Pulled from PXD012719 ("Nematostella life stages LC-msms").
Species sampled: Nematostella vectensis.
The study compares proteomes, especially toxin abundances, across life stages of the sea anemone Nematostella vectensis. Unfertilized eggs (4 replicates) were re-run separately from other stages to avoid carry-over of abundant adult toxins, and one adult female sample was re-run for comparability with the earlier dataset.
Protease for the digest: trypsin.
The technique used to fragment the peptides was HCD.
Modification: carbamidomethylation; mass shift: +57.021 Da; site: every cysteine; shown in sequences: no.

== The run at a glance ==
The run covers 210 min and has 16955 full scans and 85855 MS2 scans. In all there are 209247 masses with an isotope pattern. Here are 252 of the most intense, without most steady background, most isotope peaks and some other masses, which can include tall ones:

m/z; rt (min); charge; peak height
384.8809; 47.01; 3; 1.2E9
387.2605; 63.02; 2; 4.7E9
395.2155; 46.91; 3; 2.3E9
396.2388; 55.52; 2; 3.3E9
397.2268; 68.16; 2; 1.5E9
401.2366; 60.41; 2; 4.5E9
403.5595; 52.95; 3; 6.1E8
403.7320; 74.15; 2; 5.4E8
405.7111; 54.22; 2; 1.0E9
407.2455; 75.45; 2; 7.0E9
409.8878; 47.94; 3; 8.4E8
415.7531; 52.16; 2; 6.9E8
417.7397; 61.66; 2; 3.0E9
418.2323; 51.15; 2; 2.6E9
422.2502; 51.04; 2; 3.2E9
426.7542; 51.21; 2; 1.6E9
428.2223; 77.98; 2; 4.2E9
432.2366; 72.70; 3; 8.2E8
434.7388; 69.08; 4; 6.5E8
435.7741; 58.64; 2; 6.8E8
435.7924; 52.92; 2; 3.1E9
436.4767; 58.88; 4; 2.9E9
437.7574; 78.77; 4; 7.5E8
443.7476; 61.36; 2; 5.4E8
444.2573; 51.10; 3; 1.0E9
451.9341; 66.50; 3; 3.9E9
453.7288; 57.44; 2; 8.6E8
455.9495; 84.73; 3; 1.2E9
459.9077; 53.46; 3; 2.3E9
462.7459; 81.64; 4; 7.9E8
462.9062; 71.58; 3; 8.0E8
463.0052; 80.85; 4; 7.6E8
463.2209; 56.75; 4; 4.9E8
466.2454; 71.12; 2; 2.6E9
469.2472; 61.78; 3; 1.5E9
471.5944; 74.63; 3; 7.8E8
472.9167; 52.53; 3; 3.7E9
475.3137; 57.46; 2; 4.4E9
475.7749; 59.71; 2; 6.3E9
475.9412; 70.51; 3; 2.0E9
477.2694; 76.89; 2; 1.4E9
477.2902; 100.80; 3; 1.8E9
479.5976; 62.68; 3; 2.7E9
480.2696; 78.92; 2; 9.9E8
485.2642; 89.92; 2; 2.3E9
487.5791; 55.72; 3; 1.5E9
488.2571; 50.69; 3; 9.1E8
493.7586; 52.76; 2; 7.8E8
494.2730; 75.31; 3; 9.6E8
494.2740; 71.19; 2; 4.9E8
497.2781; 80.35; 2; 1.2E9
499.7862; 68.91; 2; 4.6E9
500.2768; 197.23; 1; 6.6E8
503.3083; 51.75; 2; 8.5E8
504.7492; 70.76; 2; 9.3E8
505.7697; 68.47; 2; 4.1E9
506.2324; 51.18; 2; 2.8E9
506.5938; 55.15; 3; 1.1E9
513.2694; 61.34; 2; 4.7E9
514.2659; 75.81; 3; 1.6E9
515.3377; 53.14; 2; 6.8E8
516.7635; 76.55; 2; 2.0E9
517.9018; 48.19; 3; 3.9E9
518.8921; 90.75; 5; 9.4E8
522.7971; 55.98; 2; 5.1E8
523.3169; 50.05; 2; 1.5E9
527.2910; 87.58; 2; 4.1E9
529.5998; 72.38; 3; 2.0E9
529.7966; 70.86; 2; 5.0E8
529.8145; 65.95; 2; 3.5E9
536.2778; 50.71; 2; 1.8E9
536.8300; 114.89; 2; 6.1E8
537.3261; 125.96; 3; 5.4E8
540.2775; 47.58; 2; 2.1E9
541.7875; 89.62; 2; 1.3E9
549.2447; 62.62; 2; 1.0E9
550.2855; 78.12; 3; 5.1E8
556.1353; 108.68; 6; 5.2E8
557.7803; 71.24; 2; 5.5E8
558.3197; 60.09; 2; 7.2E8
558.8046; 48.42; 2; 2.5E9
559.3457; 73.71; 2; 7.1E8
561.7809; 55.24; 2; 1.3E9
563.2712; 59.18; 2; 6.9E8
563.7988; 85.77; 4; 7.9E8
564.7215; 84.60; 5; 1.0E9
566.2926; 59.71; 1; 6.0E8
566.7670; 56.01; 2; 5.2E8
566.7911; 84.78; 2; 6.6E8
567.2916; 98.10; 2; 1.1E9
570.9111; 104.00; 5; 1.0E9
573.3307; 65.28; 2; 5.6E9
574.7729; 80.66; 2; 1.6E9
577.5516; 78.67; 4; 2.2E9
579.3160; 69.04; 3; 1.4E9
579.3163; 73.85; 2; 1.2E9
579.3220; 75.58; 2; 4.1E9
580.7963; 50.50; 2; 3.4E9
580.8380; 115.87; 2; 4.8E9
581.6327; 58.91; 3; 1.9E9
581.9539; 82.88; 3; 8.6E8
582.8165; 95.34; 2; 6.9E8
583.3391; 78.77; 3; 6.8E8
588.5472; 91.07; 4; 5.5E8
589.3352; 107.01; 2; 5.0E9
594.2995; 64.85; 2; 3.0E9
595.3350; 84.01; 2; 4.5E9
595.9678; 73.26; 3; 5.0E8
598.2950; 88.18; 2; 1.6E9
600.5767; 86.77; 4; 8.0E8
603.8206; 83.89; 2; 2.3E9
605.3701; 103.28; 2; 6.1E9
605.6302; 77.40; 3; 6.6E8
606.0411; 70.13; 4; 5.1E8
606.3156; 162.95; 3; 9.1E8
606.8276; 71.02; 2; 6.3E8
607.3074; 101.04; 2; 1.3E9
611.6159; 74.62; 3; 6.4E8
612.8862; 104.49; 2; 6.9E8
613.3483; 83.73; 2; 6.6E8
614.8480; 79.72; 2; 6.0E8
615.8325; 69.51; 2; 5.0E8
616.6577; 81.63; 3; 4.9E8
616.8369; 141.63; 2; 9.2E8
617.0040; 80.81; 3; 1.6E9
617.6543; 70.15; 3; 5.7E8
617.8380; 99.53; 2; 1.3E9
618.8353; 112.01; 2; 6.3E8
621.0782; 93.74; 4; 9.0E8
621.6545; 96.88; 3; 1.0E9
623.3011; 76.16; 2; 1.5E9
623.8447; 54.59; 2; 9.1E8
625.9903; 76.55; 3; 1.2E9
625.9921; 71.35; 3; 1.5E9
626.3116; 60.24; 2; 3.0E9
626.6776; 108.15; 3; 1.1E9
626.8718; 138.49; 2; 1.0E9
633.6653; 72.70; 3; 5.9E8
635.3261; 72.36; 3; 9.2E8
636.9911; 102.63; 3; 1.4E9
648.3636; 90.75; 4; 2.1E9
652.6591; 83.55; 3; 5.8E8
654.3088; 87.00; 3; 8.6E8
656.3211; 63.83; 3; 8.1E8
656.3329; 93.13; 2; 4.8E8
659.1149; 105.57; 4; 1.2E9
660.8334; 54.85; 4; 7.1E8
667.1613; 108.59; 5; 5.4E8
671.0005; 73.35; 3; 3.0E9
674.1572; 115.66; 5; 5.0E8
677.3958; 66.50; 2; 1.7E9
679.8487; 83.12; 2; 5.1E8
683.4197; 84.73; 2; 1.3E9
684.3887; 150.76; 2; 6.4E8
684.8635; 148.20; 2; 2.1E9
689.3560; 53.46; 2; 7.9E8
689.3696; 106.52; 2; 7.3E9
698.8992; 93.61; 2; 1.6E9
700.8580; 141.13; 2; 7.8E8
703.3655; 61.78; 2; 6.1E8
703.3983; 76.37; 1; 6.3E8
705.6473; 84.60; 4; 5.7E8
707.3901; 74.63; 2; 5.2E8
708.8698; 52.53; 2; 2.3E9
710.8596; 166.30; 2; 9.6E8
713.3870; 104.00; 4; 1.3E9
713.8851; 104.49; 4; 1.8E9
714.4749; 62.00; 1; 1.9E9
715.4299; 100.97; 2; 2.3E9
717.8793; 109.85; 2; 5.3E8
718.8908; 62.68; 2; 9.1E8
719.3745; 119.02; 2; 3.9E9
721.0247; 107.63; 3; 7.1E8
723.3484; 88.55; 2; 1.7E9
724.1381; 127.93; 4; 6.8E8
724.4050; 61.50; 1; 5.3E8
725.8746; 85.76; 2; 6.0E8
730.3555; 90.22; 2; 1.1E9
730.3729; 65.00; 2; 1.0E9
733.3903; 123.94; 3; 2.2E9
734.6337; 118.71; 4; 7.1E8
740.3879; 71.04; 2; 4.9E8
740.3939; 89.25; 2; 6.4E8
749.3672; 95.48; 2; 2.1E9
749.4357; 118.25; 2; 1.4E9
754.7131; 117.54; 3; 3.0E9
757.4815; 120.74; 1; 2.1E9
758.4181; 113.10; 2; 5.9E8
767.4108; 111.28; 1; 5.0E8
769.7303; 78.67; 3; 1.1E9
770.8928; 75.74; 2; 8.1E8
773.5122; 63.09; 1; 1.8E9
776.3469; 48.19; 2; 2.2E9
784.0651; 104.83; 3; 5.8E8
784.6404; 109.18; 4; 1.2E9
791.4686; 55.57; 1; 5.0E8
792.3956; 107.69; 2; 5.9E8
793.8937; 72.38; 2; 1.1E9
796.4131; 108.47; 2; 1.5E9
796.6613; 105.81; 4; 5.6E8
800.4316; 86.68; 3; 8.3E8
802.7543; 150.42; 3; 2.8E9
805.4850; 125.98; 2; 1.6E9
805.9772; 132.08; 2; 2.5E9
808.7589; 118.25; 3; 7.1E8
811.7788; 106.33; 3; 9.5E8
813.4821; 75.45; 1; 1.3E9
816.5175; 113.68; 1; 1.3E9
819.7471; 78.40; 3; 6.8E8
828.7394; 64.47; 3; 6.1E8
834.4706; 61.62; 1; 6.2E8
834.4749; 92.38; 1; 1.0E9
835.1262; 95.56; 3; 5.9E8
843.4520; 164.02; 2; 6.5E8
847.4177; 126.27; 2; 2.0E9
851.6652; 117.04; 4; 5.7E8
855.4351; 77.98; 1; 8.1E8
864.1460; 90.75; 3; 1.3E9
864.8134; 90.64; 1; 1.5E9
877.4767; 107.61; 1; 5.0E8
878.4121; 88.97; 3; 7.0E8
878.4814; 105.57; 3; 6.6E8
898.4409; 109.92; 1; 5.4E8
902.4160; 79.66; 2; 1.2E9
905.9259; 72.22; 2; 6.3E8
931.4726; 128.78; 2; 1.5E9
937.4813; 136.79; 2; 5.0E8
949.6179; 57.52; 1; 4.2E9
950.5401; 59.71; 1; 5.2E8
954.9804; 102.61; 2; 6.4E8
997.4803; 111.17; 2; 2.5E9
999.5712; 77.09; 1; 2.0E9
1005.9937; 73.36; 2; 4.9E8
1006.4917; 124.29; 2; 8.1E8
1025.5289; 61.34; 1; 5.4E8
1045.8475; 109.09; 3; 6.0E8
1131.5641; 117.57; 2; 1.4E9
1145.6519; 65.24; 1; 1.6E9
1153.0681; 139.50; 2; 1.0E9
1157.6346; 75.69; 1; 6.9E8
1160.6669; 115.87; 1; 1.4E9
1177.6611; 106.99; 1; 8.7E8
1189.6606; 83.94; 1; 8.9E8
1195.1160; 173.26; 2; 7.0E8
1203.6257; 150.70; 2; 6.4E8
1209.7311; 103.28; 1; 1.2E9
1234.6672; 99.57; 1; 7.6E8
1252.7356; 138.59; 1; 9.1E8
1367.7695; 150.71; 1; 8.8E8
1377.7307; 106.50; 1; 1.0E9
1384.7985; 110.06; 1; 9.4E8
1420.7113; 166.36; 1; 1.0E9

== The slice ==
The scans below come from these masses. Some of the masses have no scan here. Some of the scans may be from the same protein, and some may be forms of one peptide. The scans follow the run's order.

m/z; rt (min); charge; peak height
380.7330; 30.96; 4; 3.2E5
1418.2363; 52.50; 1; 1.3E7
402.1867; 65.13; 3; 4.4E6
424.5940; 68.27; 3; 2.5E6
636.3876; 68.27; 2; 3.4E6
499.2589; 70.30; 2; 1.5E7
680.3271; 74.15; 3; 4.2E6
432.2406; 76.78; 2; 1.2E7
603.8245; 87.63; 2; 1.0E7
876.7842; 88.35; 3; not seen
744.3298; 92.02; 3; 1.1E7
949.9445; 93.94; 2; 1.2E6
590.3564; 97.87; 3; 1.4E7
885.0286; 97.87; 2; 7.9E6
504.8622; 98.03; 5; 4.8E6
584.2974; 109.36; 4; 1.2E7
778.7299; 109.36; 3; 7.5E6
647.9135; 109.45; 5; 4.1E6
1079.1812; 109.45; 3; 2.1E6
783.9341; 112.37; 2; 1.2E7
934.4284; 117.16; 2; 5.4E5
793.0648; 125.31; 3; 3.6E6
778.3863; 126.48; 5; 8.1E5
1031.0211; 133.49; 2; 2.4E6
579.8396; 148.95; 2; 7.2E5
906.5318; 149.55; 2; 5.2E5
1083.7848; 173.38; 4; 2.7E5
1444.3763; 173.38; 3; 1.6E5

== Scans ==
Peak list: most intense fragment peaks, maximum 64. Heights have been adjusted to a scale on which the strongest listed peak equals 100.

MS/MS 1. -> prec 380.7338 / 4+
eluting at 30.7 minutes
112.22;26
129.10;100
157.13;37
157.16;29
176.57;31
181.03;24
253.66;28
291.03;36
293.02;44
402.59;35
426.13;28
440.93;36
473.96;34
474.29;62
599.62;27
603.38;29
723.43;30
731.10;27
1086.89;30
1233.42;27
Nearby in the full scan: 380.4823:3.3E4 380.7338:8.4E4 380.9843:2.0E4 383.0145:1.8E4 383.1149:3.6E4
Labelled peaks: none
First choice: no reliable match

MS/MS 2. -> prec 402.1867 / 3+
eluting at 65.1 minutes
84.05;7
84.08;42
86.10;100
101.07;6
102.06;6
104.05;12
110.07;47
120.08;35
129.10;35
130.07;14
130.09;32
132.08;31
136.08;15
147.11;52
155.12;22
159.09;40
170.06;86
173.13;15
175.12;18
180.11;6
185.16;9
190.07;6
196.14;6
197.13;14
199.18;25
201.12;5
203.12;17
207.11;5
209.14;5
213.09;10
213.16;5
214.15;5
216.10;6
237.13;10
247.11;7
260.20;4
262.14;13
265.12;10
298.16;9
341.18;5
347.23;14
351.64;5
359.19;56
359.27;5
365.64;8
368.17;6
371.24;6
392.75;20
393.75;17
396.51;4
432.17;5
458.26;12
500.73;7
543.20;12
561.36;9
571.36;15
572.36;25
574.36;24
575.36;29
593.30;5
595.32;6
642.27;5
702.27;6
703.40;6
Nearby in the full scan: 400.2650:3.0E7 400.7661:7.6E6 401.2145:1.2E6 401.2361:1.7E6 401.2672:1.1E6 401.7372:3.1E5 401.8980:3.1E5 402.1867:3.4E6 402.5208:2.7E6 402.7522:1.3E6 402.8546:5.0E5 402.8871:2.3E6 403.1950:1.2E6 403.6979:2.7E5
Labelled peaks:
m/z 147.11: y1 +K
m/z 262.14: y2 +D
m/z 359.19: y3 +P
m/z 458.26: y4 +V
m/z 595.32: y5 +H
m/z 298.16: y5++
m/z 129.10: y1-H2O
m/z 130.09: y1-NH3
m/z 341.18: y3-H2O
m/z 500.73: y8-H2O++
m/z 396.51: parent-NH3+++
m/z 432.17: internal YMH
m/z 84.05: imm(E-H2O)
m/z 84.08: imm(K-NH3)
m/z 102.06: imm(E)
m/z 104.05: imm(M)
m/z 110.07: imm(H)
m/z 136.08: imm(Y)
m/z 159.09: imm(W)
First choice: WEYMHVPDK (99%)

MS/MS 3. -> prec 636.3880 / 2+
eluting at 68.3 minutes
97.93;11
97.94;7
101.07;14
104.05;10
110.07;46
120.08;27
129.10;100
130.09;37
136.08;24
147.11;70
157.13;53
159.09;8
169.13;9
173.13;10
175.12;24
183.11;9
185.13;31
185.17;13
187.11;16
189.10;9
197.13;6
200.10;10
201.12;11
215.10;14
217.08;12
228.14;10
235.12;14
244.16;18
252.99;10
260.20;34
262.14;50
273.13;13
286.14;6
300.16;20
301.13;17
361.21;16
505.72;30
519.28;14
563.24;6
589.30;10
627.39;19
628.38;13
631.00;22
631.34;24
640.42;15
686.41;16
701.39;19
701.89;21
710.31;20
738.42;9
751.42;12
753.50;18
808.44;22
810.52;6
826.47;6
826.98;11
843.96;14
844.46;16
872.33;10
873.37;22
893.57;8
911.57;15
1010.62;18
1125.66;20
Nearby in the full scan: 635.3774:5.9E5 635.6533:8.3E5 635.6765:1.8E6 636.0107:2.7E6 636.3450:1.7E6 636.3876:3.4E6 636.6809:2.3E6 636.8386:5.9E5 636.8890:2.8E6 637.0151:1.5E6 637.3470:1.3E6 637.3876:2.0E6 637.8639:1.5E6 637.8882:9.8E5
Labelled peaks:
m/z 147.11: y1 +K
m/z 262.14: y2 +D
m/z 361.21: y3 +V
m/z 519.28: y5 +GT
m/z 640.42: b6
m/z 753.50: b7 +L
m/z 810.52: b8 +G
m/z 911.57: b9 +T
m/z 1010.62: b10 +V
m/z 1125.66: b11 +D
m/z 129.10: y1-H2O
m/z 130.09: y1-NH3
m/z 893.57: b9-H2O
m/z 627.39: parent-H2O++
First choice: RVIGTLLGTVDK (99%)

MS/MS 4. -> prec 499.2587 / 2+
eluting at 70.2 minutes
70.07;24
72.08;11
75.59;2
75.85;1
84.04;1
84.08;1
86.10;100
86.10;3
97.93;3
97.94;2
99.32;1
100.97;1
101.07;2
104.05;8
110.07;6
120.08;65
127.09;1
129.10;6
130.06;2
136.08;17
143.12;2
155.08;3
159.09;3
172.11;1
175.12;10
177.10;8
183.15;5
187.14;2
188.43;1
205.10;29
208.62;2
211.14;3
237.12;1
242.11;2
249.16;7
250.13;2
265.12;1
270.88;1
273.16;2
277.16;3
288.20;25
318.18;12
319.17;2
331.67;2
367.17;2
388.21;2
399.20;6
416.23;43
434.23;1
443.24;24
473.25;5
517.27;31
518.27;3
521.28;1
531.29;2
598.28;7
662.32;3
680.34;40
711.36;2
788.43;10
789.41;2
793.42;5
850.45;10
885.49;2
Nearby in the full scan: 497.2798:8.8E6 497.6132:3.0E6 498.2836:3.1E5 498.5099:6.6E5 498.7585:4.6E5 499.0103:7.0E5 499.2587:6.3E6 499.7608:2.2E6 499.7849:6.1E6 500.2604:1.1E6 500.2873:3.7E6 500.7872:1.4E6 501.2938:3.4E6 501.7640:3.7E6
Labelled peaks:
m/z 175.12: y1 +R
m/z 319.17: y3 +GS
m/z 416.23: y4 +P
m/z 208.62: y4++
m/z 517.27: y5 +T
m/z 680.34: y6 +Y
m/z 793.42: y7 +L
m/z 850.45: y8 +G
m/z 205.10: b2 +FG
m/z 318.18: b3 +L
m/z 399.20: y4-NH3
m/z 250.13: y5-H2O++
m/z 662.32: y6-H2O
m/z 331.67: y6-H2O++
m/z 388.21: y7-H2O++
m/z 177.10: a2
m/z 127.09: internal PG-CO
m/z 155.08: internal PG
m/z 237.12: internal YT-CO
m/z 242.11: internal PGS
m/z 249.16: internal LY-CO
m/z 265.12: internal YT
m/z 277.16: internal LY
m/z 70.07: imm(P)
m/z 86.10: imm(L/I)
m/z 120.08: imm(F)
m/z 136.08: imm(Y)
First choice: FGLYTPGSR (99%)

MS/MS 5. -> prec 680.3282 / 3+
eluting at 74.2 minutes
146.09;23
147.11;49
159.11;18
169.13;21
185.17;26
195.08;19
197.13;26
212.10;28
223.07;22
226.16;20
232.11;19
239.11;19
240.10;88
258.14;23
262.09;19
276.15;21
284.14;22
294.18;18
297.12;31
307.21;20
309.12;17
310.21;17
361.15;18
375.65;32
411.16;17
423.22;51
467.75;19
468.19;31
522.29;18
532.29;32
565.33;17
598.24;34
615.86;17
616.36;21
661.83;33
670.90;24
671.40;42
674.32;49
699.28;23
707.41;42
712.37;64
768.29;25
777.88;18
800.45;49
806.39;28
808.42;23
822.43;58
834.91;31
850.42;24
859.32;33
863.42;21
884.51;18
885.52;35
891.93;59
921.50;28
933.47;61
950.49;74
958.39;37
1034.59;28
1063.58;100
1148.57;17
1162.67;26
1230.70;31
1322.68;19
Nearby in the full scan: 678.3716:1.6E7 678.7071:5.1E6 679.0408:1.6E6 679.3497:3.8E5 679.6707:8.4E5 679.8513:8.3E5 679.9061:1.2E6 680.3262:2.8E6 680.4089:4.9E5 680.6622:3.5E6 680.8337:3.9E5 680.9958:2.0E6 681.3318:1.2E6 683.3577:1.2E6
Labelled peaks:
m/z 147.11: y1 +K
m/z 276.15: y2 +E
m/z 423.22: y3 +F
m/z 522.29: y4 +V
m/z 707.41: y6 +GK
m/z 822.43: y7 +D
m/z 950.49: y8 +Q
m/z 1063.58: y9 +I
m/z 532.29: y9++
m/z 1322.68: y11 +CV
m/z 661.83: y11++
m/z 712.37: y12++ +T
m/z 777.88: y13++ +M
m/z 806.39: y14++ +G
m/z 834.91: y15++ +G
m/z 863.42: y16++ +G
m/z 891.93: y17++ +G
m/z 258.14: y2-H2O
m/z 933.47: y8-NH3
m/z 239.11: b2-H2O
m/z 240.10: b2-NH3
m/z 297.12: b3-NH3
m/z 411.16: b5-NH3
m/z 468.19: b6-NH3
m/z 598.24: b7-H2O
m/z 699.28: b8-H2O
m/z 859.32: b9-H2O
m/z 958.39: b10-H2O
m/z 674.32: parent-H2O+++
m/z 262.09: internal TC
m/z 361.15: internal TCV
First choice: QQGGGGMTCVIQDGKVFEK (99%)

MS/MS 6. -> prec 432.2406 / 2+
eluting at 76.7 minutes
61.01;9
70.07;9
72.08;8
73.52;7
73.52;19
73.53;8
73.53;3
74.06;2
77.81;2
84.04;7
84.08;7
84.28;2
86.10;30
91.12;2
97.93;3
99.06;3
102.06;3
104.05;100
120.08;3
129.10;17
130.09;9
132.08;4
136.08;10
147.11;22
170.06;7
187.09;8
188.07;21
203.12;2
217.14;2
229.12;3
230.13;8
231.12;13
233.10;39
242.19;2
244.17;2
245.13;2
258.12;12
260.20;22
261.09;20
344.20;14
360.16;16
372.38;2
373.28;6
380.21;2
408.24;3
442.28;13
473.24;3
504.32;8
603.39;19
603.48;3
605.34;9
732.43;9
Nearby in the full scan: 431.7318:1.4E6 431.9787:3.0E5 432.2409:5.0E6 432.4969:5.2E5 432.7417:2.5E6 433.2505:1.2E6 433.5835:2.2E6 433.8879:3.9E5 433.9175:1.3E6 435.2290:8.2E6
Labelled peaks:
m/z 147.11: y1 +K
m/z 260.20: y2 +L
m/z 373.28: y3 +I
m/z 504.32: y4 +M
m/z 603.39: y5 +V
m/z 732.43: y6 +E
m/z 261.09: b2 +ME
m/z 360.16: b3 +V
m/z 129.10: y1-H2O
m/z 130.09: y1-NH3
m/z 242.19: y2-H2O
m/z 233.10: a2
m/z 203.12: internal VM-CO
m/z 217.14: internal MI-CO
m/z 229.12: internal EV
m/z 231.12: internal VM
m/z 245.13: internal MI
m/z 344.20: internal VMI
m/z 473.24: internal EVMI
m/z 72.08: imm(V)
m/z 84.04: imm(E-H2O)
m/z 84.08: imm(K-NH3)
m/z 86.10: imm(L/I)
m/z 102.06: imm(E)
m/z 104.05: imm(M)
First choice: MEVMILK (99%)

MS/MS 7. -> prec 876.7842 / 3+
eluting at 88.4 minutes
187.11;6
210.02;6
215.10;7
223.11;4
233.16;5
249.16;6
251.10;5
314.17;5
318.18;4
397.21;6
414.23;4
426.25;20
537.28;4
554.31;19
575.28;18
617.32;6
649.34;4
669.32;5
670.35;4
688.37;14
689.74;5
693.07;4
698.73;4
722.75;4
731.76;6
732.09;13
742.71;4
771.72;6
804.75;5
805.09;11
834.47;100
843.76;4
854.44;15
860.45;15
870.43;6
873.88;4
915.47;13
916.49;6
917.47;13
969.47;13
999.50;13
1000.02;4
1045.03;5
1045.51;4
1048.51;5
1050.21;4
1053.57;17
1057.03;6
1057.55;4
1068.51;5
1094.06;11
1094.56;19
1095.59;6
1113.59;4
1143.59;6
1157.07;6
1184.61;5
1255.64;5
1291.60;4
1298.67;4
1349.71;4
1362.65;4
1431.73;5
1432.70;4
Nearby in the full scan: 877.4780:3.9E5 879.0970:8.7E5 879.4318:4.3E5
Labelled peaks:
m/z 426.25: y4
m/z 554.31: y5 +Q
m/z 669.32: y6 +D
m/z 854.44: y8 +GK
m/z 969.47: y9 +D
m/z 999.50: y19++
m/z 1057.03: y20++ +D
m/z 1157.07: y22++ +SL
m/z 215.10: b2 +VD
m/z 314.17: b3 +V
m/z 537.28: y5-NH3
m/z 1349.71: y13-H2O
m/z 1048.51: y20-NH3++
m/z 187.11: a2
m/z 870.43: parent-NH3+++
m/z 414.23: internal LDGK
First choice: VDVSLDGGKN[Deamidated]WSIATLDGKDQPPGR as its M+2 isotope (90%)

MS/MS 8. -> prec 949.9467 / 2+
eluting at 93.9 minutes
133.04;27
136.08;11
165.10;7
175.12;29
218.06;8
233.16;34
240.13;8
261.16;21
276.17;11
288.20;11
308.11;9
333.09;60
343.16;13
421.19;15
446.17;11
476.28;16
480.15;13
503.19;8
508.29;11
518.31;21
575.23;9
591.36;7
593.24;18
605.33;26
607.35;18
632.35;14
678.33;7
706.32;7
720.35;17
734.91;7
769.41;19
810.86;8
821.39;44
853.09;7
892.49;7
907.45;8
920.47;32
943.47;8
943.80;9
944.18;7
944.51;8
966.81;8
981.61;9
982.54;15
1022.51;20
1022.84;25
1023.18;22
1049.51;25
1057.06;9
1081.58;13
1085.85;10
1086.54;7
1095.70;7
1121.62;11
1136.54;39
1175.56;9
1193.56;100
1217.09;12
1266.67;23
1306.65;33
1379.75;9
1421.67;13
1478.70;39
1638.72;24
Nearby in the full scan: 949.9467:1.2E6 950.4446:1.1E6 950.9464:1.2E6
Labelled peaks:
m/z 175.12: y1 +R
m/z 276.17: y2 +T
m/z 476.28: y4 +SL
m/z 605.33: y5 +E
m/z 720.35: y6 +D
m/z 821.39: y7 +T
m/z 920.47: y8 +V
m/z 1049.51: y9 +E
m/z 1136.54: y10 +S
m/z 1193.56: y11 +G
m/z 1306.65: y12 +L
m/z 1421.67: y13 +D
m/z 1478.70: y14 +G
m/z 1638.72: y15 +C
m/z 261.16: b2 +IF
m/z 421.19: b3 +C
m/z 593.24: b5 +GD
m/z 706.32: b6 +L
m/z 1175.56: y11-H2O
m/z 810.86: y15-H2O++
m/z 575.23: b5-H2O
m/z 233.16: a2
m/z 678.33: a6
m/z 218.06: internal CG
m/z 308.11: internal FC
m/z 333.09: internal CGD
m/z 343.16: internal GDLG
m/z 446.17: internal CGDL
m/z 480.15: internal FCGD
m/z 133.04: imm(C(cam))
First choice: IFCGDLGSEVTDESLTR (99%)

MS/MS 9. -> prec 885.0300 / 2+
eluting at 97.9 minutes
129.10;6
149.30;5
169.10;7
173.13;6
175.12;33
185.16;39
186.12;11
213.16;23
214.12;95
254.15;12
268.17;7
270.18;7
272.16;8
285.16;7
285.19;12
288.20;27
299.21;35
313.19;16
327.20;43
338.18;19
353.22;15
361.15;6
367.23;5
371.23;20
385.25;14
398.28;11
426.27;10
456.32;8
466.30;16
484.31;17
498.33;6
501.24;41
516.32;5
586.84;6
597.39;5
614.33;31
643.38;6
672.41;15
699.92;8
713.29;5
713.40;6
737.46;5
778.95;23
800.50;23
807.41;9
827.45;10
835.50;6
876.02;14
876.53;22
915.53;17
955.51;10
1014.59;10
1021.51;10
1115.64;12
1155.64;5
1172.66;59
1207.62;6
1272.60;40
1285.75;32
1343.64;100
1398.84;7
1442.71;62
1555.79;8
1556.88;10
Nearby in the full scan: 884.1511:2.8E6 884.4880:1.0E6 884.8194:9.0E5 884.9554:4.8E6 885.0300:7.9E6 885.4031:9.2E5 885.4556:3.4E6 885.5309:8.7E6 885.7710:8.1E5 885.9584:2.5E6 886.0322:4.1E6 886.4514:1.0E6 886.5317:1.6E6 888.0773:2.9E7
Labelled peaks:
m/z 175.12: y1 +R
m/z 288.20: y2 +I
m/z 516.32: y4 +VE
m/z 672.41: y6 +GV
m/z 800.50: y7 +K
m/z 915.53: y8 +D
m/z 1014.59: y9 +V
m/z 1115.64: y10 +T
m/z 1172.66: y11 +G
m/z 586.84: y11++
m/z 1285.75: y12 +L
m/z 643.38: y12++
m/z 1398.84: y13 +L
m/z 699.92: y13++
m/z 778.95: y15++ +GT
m/z 835.50: y16++ +I
m/z 213.16: b2 +VI
m/z 270.18: b3 +G
m/z 371.23: b4 +T
m/z 484.31: b5 +L
m/z 597.39: b6 +L
m/z 1155.64: y11-NH3
m/z 353.22: b4-H2O
m/z 466.30: b5-H2O
m/z 737.46: b8-H2O
m/z 185.16: a2
m/z 456.32: a5
m/z 876.02: parent-H2O++
m/z 186.12: internal KG
m/z 254.15: internal IGT-H2O
m/z 272.16: internal IGT
m/z 285.19: internal KGV
m/z 385.25: internal IGTL
m/z 876.53: parent-H2O++ iso1
First choice: VIGTLLGTVDKGVVEIR (99%)

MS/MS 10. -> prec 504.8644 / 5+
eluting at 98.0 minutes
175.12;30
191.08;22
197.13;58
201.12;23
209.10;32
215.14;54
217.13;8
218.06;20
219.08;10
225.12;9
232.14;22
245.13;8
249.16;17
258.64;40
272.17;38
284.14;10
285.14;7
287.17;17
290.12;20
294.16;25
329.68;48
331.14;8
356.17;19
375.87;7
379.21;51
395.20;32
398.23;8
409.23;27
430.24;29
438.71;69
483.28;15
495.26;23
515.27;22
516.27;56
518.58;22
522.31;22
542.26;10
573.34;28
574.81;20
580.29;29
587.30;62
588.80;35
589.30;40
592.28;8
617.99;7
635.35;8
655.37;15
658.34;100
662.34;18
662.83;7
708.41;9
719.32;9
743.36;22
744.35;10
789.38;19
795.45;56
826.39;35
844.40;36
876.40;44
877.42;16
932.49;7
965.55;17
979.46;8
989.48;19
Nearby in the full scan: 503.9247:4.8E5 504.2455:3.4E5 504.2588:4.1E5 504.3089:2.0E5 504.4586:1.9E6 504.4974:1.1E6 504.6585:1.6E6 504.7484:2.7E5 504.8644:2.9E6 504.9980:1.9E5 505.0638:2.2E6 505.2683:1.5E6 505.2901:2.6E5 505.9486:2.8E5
Labelled peaks:
m/z 175.12: y1 +R
m/z 272.17: y2 +P
m/z 409.23: y3 +H
m/z 522.31: y4 +I
m/z 708.41: y6 +SV
m/z 795.45: y7 +S
m/z 398.23: y7++
m/z 965.55: y9 +GI
m/z 483.28: y9++
m/z 375.87: y10+++ +C
m/z 932.49: b9
m/z 515.27: b10++ +P
m/z 588.80: b11++ +F
m/z 662.34: b12++ +F
m/z 580.29: b11-NH3++
m/z 331.14: internal CGI
m/z 589.30: b11++ iso1
First choice: GKGFKGEDLPFFACGISSVIHPR as its M+1 isotope (99%)

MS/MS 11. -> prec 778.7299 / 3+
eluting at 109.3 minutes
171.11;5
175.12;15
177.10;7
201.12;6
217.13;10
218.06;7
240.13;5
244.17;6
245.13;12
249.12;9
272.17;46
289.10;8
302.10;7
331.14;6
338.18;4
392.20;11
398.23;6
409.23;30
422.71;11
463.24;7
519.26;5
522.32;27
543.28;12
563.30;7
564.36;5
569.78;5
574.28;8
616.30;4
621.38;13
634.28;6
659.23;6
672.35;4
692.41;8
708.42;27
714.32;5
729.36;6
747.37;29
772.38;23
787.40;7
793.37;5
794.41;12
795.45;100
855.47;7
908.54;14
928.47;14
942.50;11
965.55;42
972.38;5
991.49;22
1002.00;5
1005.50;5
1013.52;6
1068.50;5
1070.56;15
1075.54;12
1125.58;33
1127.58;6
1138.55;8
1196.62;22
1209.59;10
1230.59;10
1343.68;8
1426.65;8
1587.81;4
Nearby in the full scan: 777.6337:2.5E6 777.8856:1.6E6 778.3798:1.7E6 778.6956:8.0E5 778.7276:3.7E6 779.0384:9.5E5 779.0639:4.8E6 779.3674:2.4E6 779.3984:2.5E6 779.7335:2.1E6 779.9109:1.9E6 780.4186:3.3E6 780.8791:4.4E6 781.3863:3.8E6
Labelled peaks:
m/z 175.12: y1 +R
m/z 272.17: y2 +P
m/z 409.23: y3 +H
m/z 522.32: y4 +I
m/z 621.38: y5 +V
m/z 708.42: y6 +S
m/z 795.45: y7 +S
m/z 398.23: y7++
m/z 908.54: y8 +I
m/z 965.55: y9 +G
m/z 1125.58: y10 +C
m/z 563.30: y10++
m/z 1196.62: y11 +A
m/z 1343.68: y12 +F
m/z 672.35: y12++
m/z 1587.81: y14 +PF
m/z 794.41: y14++
m/z 519.26: b5
m/z 634.28: b6 +D
m/z 747.37: b7 +L
m/z 422.71: b8++ +P
m/z 991.49: b9 +F
m/z 1138.55: b10 +F
m/z 569.78: b10++
m/z 1209.59: b11 +A
m/z 1426.65: b13 +CG
m/z 392.20: y3-NH3
m/z 729.36: b7-H2O
m/z 177.10: a2
m/z 171.11: internal GI
m/z 201.12: internal IS
m/z 217.13: internal PF-CO
m/z 218.06: internal CG
m/z 245.13: internal PF
m/z 289.10: internal ACG
m/z 302.10: internal GED
m/z 331.14: internal CGI
m/z 463.24: internal PFFA
First choice: GFKGEDLPFFACGISSVIHPR (99%)

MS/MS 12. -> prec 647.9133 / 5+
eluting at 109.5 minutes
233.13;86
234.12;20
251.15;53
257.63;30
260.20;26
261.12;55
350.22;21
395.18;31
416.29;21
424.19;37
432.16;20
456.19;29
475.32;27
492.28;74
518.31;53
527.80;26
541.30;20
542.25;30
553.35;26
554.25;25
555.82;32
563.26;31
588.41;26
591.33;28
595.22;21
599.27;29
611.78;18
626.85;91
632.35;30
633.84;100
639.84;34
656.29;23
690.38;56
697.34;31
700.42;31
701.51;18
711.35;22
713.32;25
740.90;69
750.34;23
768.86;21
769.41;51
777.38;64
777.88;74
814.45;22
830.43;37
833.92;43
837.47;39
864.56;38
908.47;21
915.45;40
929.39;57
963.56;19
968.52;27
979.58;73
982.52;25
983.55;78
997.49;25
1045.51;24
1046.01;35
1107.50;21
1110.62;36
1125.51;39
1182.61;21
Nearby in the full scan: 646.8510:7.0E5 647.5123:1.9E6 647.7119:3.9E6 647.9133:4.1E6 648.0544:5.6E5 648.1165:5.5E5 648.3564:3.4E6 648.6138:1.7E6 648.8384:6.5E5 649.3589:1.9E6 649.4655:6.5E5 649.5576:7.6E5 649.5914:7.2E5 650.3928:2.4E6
Labelled peaks:
m/z 260.20: y2 +LK
m/z 416.29: y4 +GV
m/z 553.35: y5 +H
m/z 700.42: y6 +F
m/z 837.47: y7 +H
m/z 968.52: y8 +M
m/z 1182.61: y10 +DV
m/z 777.38: y13++ +NEQ
m/z 833.92: y14++ +L
m/z 915.45: y15++ +Y
m/z 1045.51: y17++ +PY
m/z 697.34: y17+++
m/z 395.18: b3 +HAW
m/z 542.25: b4 +F
m/z 599.27: b5 +G
m/z 656.29: b6 +G
m/z 713.32: b7 +G
m/z 929.39: b9 +TD
m/z 711.35: y12-H2O++
m/z 768.86: y13-NH3++
m/z 456.19: b9-H2O++
m/z 1125.51: b11-H2O
m/z 563.26: b11-H2O++
m/z 611.78: b12-H2O++
m/z 424.19: internal PYY
m/z 777.88: y13++ iso1
m/z 1046.01: y17++ iso1
First choice: HAWFGGGTDLTPYYLNEQDVMHFHGVLK as its M+3 isotope (99%)

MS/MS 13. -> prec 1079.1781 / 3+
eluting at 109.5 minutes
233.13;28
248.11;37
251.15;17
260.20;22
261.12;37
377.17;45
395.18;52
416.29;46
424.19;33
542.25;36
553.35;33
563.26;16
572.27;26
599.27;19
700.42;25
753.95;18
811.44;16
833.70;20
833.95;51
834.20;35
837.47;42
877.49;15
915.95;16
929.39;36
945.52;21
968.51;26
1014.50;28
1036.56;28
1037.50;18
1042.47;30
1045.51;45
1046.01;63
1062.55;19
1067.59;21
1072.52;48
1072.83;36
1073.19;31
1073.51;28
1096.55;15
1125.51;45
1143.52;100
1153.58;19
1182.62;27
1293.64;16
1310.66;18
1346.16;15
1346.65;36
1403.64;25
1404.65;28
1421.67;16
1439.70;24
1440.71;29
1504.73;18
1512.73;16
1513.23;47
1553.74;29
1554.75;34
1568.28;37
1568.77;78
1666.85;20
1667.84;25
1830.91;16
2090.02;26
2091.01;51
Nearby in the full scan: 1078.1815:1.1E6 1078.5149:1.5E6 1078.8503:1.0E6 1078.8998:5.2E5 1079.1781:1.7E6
Labelled peaks:
m/z 260.20: y2 +LK
m/z 416.29: y4 +GV
m/z 553.35: y5 +H
m/z 700.42: y6 +F
m/z 837.47: y7 +H
m/z 968.51: y8 +M
m/z 1067.59: y9 +V
m/z 1182.62: y10 +D
m/z 1310.66: y11 +Q
m/z 1439.70: y12 +E
m/z 1554.75: y13 +N[Deamidated]
m/z 1667.84: y14 +L
m/z 1830.91: y15 +Y
m/z 915.95: y15++
m/z 2091.01: y17 +PY
m/z 1046.01: y17++
m/z 1096.55: y18++ +T
m/z 1346.65: y24++
m/z 1513.23: y26++ +WF
m/z 395.18: b3 +HAW
m/z 542.25: b4 +F
m/z 599.27: b5 +G
m/z 929.39: b9
m/z 1042.47: b10 +L
m/z 1143.52: b11 +T
m/z 572.27: b11++
m/z 1403.64: b13 +PY
m/z 1293.64: y11-NH3
m/z 1037.50: y17-NH3++
m/z 1504.73: y26-NH3++
m/z 377.17: b3-H2O
m/z 1125.51: b11-H2O
m/z 563.26: b11-H2O++
m/z 1072.52: parent-H2O+++
m/z 1072.83: parent-NH3+++
m/z 233.13: internal PY-CO
m/z 261.12: internal PY
m/z 424.19: internal PYY
m/z 1404.65: b13 iso1
m/z 1440.71: y12 iso1
First choice: HAWFGGGTDLTPYYLN[Deamidated]EQDVMHFHGVLK as its M+2 isotope (85%); something else (15%)

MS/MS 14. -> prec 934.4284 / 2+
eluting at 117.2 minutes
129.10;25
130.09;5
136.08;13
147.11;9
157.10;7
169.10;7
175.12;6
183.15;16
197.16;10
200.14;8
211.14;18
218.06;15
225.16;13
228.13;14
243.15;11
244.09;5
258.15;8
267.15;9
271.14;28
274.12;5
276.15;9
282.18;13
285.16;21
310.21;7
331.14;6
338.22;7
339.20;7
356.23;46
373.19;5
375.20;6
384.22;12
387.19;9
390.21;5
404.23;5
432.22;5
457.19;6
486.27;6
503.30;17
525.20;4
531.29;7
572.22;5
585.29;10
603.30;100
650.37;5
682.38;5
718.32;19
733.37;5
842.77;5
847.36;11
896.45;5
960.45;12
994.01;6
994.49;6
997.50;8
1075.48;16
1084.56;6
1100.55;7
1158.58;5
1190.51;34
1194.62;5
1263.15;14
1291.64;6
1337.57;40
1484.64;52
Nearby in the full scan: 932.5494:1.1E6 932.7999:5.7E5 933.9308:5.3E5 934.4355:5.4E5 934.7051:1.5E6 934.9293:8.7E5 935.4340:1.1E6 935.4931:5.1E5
Labelled peaks:
m/z 147.11: y1 +K
m/z 276.15: y2 +E
m/z 603.30: y5 +PTE
m/z 718.32: y6 +D
m/z 847.36: y7 +E
m/z 960.45: y8 +L
m/z 1075.48: y9 +D
m/z 1190.51: y10 +D
m/z 1337.57: y11 +F
m/z 1484.64: y12 +F
m/z 157.10: b2 +GV
m/z 271.14: b4 +GG
m/z 384.22: b5 +I
m/z 531.29: b6 +F
m/z 130.09: y1-NH3
m/z 258.15: y2-H2O
m/z 387.19: y3-H2O
m/z 585.29: y5-H2O
m/z 129.10: a2
m/z 243.15: a4
m/z 356.23: a5
m/z 503.30: a6
m/z 228.13: internal GGI
m/z 375.20: internal GGIF
m/z 457.19: internal PTEE
m/z 525.20: internal FFDD
First choice: GVGGIFFDDLEDPTEEK (90%)

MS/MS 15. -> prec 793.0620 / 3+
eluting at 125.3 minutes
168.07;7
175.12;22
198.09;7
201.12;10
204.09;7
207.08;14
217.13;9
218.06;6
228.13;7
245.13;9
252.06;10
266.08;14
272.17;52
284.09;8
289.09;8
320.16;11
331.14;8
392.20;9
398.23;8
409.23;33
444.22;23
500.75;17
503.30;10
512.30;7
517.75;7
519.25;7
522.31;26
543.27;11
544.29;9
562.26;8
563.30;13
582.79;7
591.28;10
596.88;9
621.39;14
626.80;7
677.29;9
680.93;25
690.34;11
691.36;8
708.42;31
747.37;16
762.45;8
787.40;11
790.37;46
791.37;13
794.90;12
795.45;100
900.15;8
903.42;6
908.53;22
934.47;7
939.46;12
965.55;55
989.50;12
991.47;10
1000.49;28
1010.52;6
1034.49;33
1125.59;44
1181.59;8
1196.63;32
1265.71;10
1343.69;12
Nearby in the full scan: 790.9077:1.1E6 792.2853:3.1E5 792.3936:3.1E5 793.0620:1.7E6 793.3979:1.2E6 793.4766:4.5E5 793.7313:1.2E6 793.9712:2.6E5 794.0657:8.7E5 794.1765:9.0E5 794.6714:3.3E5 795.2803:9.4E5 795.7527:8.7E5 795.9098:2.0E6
Against scan 11, the neutral mass is about 43.00 Da heavier. The peaks in common include that scan's y7, y7++, y8, y9, y10, y10++, y11 and y12. Moved by the same mass, divided by the ion's charge: that scan's b5 to 562.26, b6 to 677.29, b7 to 790.37, b8++ to 444.22, b9 to 1034.49.
Labelled peaks:
m/z 175.12: y1 +R
m/z 272.17: y2 +P
m/z 409.23: y3 +H
m/z 522.31: y4 +I
m/z 621.39: y5 +V
m/z 708.42: y6 +S
m/z 795.45: y7 +S
m/z 398.23: y7++
m/z 908.53: y8 +I
m/z 965.55: y9 +G
m/z 1125.59: y10 +C
m/z 563.30: y10++
m/z 1196.63: y11 +A
m/z 1343.69: y12 +F
m/z 562.26: b5
m/z 677.29: b6 +D
m/z 790.37: b7 +L
m/z 444.22: b8++ +P
m/z 1034.49: b9 +F
m/z 517.75: b9++
m/z 591.28: b10++ +F
m/z 626.80: b11++ +A
m/z 201.12: internal IS
m/z 217.13: internal PF-CO
m/z 218.06: internal CG
m/z 245.13: internal PF
m/z 289.09: internal ACG
m/z 331.14: internal CGI
m/z 392.20: internal PFF
First choice: [Carbamyl]-GFKGEDLPFFACGISSVIHPR (75%); something else (25%)

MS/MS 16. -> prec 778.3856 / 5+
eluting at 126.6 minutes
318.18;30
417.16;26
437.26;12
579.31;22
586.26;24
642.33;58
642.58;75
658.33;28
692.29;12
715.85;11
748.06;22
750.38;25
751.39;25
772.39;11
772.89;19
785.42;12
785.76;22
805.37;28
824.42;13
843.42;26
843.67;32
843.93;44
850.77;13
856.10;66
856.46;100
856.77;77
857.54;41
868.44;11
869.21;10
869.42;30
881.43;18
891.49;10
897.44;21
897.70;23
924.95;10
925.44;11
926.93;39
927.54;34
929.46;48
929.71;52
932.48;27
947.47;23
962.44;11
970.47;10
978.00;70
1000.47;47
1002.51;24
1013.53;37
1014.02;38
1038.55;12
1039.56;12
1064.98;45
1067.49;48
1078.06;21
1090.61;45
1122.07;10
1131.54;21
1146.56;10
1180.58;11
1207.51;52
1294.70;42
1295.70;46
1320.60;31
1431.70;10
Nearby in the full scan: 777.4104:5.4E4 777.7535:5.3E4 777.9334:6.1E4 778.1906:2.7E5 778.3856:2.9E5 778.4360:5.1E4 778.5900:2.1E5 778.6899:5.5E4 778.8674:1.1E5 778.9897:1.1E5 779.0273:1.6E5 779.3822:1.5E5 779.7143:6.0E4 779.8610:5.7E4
Labelled peaks:
m/z 751.39: y6
m/z 1002.51: y8 +NH
m/z 1131.54: y9 +E
m/z 658.33: y11++ +AL
m/z 715.85: y12++ +D
m/z 772.39: y13++ +L
m/z 929.46: y16++ +NSL
m/z 978.00: y17++ +P
m/z 1013.53: y18++ +A
m/z 785.42: y21+++ +LSK
m/z 856.10: y23+++ +PD
m/z 417.16: b4
m/z 1207.51: b11
m/z 1320.60: b12 +I
m/z 881.43: b25+++
m/z 772.89: y13++ iso1
m/z 785.76: y21+++ iso1
First choice: TAEDVGFDKEDIPDLSKAPNSLLDALENHYQALEK as its M+2 isotope (85%); something else (15%)

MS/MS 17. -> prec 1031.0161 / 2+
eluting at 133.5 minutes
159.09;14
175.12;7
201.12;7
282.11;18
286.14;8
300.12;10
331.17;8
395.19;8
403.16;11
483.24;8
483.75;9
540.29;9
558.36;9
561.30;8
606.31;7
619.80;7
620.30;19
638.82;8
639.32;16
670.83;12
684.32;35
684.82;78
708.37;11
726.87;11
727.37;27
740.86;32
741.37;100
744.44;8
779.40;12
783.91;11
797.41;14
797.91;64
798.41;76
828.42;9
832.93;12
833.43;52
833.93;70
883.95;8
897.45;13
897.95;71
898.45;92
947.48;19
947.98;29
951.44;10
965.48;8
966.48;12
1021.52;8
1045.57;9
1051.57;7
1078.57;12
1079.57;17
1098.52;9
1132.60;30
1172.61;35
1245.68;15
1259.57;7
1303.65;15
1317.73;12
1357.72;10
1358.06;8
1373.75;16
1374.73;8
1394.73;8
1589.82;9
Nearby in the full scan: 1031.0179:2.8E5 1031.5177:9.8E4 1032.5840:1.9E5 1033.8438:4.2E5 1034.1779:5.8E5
Labelled peaks:
m/z 558.36: y6
m/z 744.44: y7 +W
m/z 1045.57: y10 +TAE
m/z 1132.60: y11 +S
m/z 1245.68: y12 +I
m/z 1373.75: y14 +GA
m/z 1589.82: y16 +SE
m/z 286.14: b3 +GLD
m/z 159.09: imm(W)
First choice: GLDWSEGAISTAEWGGALLK (90%)

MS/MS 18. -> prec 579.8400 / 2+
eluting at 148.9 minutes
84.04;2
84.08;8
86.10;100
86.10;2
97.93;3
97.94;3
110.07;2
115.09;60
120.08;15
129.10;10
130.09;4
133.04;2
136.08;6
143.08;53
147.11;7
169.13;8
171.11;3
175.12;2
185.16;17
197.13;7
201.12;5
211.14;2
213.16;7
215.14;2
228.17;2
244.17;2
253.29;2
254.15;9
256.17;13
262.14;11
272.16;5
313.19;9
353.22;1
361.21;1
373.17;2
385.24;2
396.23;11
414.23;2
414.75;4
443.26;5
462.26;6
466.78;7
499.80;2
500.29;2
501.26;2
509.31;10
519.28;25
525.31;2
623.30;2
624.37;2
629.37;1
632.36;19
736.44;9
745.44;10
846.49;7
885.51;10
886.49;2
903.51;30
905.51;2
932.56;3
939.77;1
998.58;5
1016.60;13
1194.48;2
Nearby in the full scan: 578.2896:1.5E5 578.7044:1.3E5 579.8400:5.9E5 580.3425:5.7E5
Compared with scan 3, this peptide measures about 113.10 Da lighter. Shared peaks include that scan's y1, y2, y3 and y5.
Labelled peaks:
m/z 147.11: y1 +K
m/z 262.14: y2 +D
m/z 361.21: y3 +V
m/z 462.26: y4 +T
m/z 519.28: y5 +G
m/z 632.36: y6 +L
m/z 745.44: y7 +L
m/z 846.49: y8 +T
m/z 903.51: y9 +G
m/z 1016.60: y10 +I
m/z 143.08: b1 +[Carbamyl]-V
m/z 256.17: b2 +I
m/z 313.19: b3 +G
m/z 414.23: b4 +T
m/z 129.10: y1-H2O
m/z 130.09: y1-NH3
m/z 501.26: y5-H2O
m/z 414.75: y8-H2O++
m/z 885.51: y9-H2O
m/z 886.49: y9-NH3
m/z 443.26: y9-H2O++
m/z 998.58: y10-H2O
m/z 499.80: y10-H2O++
m/z 500.29: y10-NH3++
m/z 396.23: b4-H2O
m/z 509.31: b5-H2O
m/z 115.09: a1
m/z 228.17: a2
m/z 171.11: internal IG
m/z 197.13: internal TL-H2O
m/z 201.12: internal TV
m/z 215.14: internal TL
m/z 254.15: internal IGT-H2O
m/z 272.16: internal IGT
m/z 373.17: internal GTVD
m/z 385.24: internal IGTL
m/z 84.08: imm(K-NH3)
m/z 86.10: imm(L/I)
First choice: [Carbamyl]-VIGTLLGTVDK (85%); something else (15%)

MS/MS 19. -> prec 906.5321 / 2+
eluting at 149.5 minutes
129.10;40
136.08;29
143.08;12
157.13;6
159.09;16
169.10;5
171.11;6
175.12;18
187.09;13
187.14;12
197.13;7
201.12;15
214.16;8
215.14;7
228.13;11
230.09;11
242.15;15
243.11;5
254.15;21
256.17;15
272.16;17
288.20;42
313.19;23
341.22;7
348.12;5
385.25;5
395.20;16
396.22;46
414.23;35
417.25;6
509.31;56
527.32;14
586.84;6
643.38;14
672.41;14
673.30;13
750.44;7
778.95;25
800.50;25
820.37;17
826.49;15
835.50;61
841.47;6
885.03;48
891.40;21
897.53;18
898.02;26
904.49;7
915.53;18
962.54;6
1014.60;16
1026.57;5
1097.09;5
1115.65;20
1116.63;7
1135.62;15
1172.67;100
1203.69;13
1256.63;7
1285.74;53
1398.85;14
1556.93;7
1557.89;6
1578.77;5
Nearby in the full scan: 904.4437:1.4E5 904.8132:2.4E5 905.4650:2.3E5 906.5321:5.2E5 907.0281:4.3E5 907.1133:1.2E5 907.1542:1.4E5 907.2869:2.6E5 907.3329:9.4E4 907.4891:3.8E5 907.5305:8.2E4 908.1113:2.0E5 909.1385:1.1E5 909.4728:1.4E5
Compared with scan 9, this peptide measures about 43.00 Da heavier. Recurring here: that scan's y10, y11, y11++, y12, y12++, y13, y15++ and y16++. Shifted by that mass: that scan's b2 to 256.17, b3 to 313.19, b4 to 414.23, b5 to 527.32.
Labelled peaks:
m/z 175.12: y1 +R
m/z 288.20: y2 +I
m/z 417.25: y3 +E
m/z 672.41: y6 +GVV
m/z 800.50: y7 +K
m/z 915.53: y8 +D
m/z 1014.60: y9 +V
m/z 1115.65: y10 +T
m/z 1172.67: y11 +G
m/z 586.84: y11++
m/z 1285.74: y12 +L
m/z 643.38: y12++
m/z 1398.85: y13 +L
m/z 750.44: y14++ +T
m/z 1556.93: y15 +G
m/z 778.95: y15++
m/z 835.50: y16++ +I
m/z 143.08: b1 +[Carbamyl]-V
m/z 256.17: b2 +I
m/z 313.19: b3 +G
m/z 414.23: b4 +T
m/z 527.32: b5 +L
m/z 897.53: b9
m/z 826.49: y16-H2O++
m/z 396.22: b4-H2O
m/z 509.31: b5-H2O
m/z 898.02: parent-NH3++
m/z 171.11: internal IG
m/z 187.14: internal TL-CO
m/z 197.13: internal TL-H2O
m/z 201.12: internal TV
m/z 215.14: internal TL
m/z 254.15: internal IGT-H2O
m/z 272.16: internal IGT
m/z 385.25: internal IGTL
First choice: [Carbamyl]-VIGTLLGTVDKGVVEIR (90%)

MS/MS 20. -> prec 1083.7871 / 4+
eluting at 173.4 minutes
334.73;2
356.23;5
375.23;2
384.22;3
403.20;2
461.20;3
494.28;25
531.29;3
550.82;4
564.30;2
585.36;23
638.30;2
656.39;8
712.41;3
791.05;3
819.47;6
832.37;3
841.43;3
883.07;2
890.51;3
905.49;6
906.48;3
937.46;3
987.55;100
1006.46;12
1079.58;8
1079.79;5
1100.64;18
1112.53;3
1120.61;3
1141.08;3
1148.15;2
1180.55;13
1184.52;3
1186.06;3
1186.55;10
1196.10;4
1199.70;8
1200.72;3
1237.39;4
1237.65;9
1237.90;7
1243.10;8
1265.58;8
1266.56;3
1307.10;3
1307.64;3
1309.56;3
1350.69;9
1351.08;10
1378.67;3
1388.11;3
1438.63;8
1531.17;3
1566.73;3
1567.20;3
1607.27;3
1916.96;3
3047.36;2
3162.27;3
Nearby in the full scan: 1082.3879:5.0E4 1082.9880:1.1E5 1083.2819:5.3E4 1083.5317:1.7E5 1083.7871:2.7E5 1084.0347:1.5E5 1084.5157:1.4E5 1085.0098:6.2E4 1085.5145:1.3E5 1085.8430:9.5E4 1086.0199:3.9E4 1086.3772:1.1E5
Labelled peaks:
m/z 375.23: y3 +VEK
m/z 585.36: y5 +PI
m/z 656.39: y6 +A
m/z 819.47: y7 +Y
m/z 890.51: y8 +A
m/z 987.55: y9 +P
m/z 494.28: y9++
m/z 1100.64: y10 +I
m/z 550.82: y10++
m/z 1199.70: y11 +V
m/z 384.22: b5
m/z 531.29: b6 +F
m/z 1265.58: b12
m/z 1112.53: b20++
m/z 1186.06: b21++ +F
m/z 1307.10: b23++ +LE
m/z 1607.27: b29-NH3++
m/z 356.23: a5
m/z 403.20: internal PAYA
First choice: GVGGIFFDDLEDPTEEKLFNFLESCAEAVIPAYAPIVEK as its M+2 isotope (85%); something else (15%)

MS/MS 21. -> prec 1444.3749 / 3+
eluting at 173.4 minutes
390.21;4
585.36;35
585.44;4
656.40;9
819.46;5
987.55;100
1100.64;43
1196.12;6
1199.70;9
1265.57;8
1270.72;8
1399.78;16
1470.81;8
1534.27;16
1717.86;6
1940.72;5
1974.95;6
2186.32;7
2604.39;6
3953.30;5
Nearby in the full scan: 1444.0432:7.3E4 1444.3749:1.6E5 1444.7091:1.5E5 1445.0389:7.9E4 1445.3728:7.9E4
Labelled peaks:
m/z 585.36: y5
m/z 656.40: y6 +A
m/z 819.46: y7 +Y
m/z 987.55: y9 +PA
m/z 1100.64: y10 +I
m/z 1199.70: y11 +V
m/z 1270.72: y12 +A
m/z 1399.78: y13 +E
m/z 1470.81: y14 +A
m/z 1717.86: y16 +SC
m/z 1265.57: b12
First choice: GVGGIFFDDLEDPTEEKLFNFLESCAEAVIPAYAPIVEK as its M+1 isotope (75%); GVGGIFFDDLEDPTEEKLFN[Deamidated]FLESCAEAVIPAYAPIVEK (15%)

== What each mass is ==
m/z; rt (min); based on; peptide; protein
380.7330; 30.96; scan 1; no label; -
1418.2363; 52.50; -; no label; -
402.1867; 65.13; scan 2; WEYMHVPDK; coproporphyrinogen oxidase (A7S4S5)
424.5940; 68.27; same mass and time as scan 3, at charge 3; RVIGTLLGTVDK; Eukaryotic translation initiation factor 3 subunit F (A7SIV6)
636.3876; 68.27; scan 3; RVIGTLLGTVDK; Eukaryotic translation initiation factor 3 subunit F (A7SIV6)
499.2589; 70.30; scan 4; FGLYTPGSR; coproporphyrinogen oxidase (A7S4S5)
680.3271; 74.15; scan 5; QQGGGGMTCVIQDGKVFEK; coproporphyrinogen oxidase (A7S4S5)
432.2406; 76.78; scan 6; MEVMILK; coproporphyrinogen oxidase (A7S4S5)
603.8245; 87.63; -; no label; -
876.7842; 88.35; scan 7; VDVSLDGGKN[Deamidated]WSIATLDGKDQPPGR as its M+2 isotope; sulfite oxidase (A7RTU7)
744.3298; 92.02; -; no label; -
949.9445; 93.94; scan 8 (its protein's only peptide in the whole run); IFCGDLGSEVTDESLTR; RNA-binding protein 42 (A7S8H9) (rests on one peptide)
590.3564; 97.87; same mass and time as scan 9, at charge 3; VIGTLLGTVDKGVVEIR; Eukaryotic translation initiation factor 3 subunit F (A7SIV6)
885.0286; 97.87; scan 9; VIGTLLGTVDKGVVEIR; Eukaryotic translation initiation factor 3 subunit F (A7SIV6)
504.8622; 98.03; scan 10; GKGFKGEDLPFFACGISSVIHPR as its M+1 isotope; coproporphyrinogen oxidase (A7S4S5)
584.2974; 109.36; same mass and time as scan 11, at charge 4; GFKGEDLPFFACGISSVIHPR; coproporphyrinogen oxidase (A7S4S5)
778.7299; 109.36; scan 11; GFKGEDLPFFACGISSVIHPR; coproporphyrinogen oxidase (A7S4S5)
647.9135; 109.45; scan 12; HAWFGGGTDLTPYYLNEQDVMHFHGVLK as its M+3 isotope; coproporphyrinogen oxidase (A7S4S5)
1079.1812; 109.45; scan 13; HAWFGGGTDLTPYYLN[Deamidated]EQDVMHFHGVLK as its M+2 isotope; coproporphyrinogen oxidase (A7S4S5)
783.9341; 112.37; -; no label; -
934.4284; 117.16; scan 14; GVGGIFFDDLEDPTEEK; coproporphyrinogen oxidase (A7S4S5)
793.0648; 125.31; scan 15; [Carbamyl]-GFKGEDLPFFACGISSVIHPR (uncertain); coproporphyrinogen oxidase (A7S4S5), if the peptide is right
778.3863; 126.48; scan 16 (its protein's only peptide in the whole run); TAEDVGFDKEDIPDLSKAPNSLLDALENHYQALEK as its M+2 isotope; ENTH domain-containing protein (A7SS13) (rests on one peptide)
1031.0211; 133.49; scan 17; GLDWSEGAISTAEWGGALLK; sulfite oxidase (A7RTU7)
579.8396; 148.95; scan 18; [Carbamyl]-VIGTLLGTVDK; Eukaryotic translation initiation factor 3 subunit F (A7SIV6)
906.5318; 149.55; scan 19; [Carbamyl]-VIGTLLGTVDKGVVEIR; Eukaryotic translation initiation factor 3 subunit F (A7SIV6)
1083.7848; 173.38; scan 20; GVGGIFFDDLEDPTEEKLFNFLESCAEAVIPAYAPIVEK as its M+2 isotope; coproporphyrinogen oxidase (A7S4S5)
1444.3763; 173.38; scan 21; GVGGIFFDDLEDPTEEKLFNFLESCAEAVIPAYAPIVEK as its M+1 isotope (uncertain); coproporphyrinogen oxidase (A7S4S5)

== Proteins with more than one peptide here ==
- Scans 2, 4, 5, 6, 10, 11, 12, 13, 14, 20 and 21: 9 peptides of coproporphyrinogen oxidase (NEMVEDRAFT_v1g229388, A7S4S5). These scans cover residues 22-28, 53-71, 95-117, 141-168, 200-238, 272-280 and 294-302 of its 321 residues. Scan 15 may belong here too.
- Scans 3, 9, 18 and 19: 3 peptides of Eukaryotic translation initiation factor 3 subunit F (NEMVEDRAFT_v1g230299, A7SIV6). These scans cover residues 31-48 of its 274 residues.
- Scans 7 and 17: 2 peptides of sulfite oxidase (NEMVEDRAFT_v1g228729, A7RTU7). These scans cover residues 198-217 and 384-408 of its 472 residues.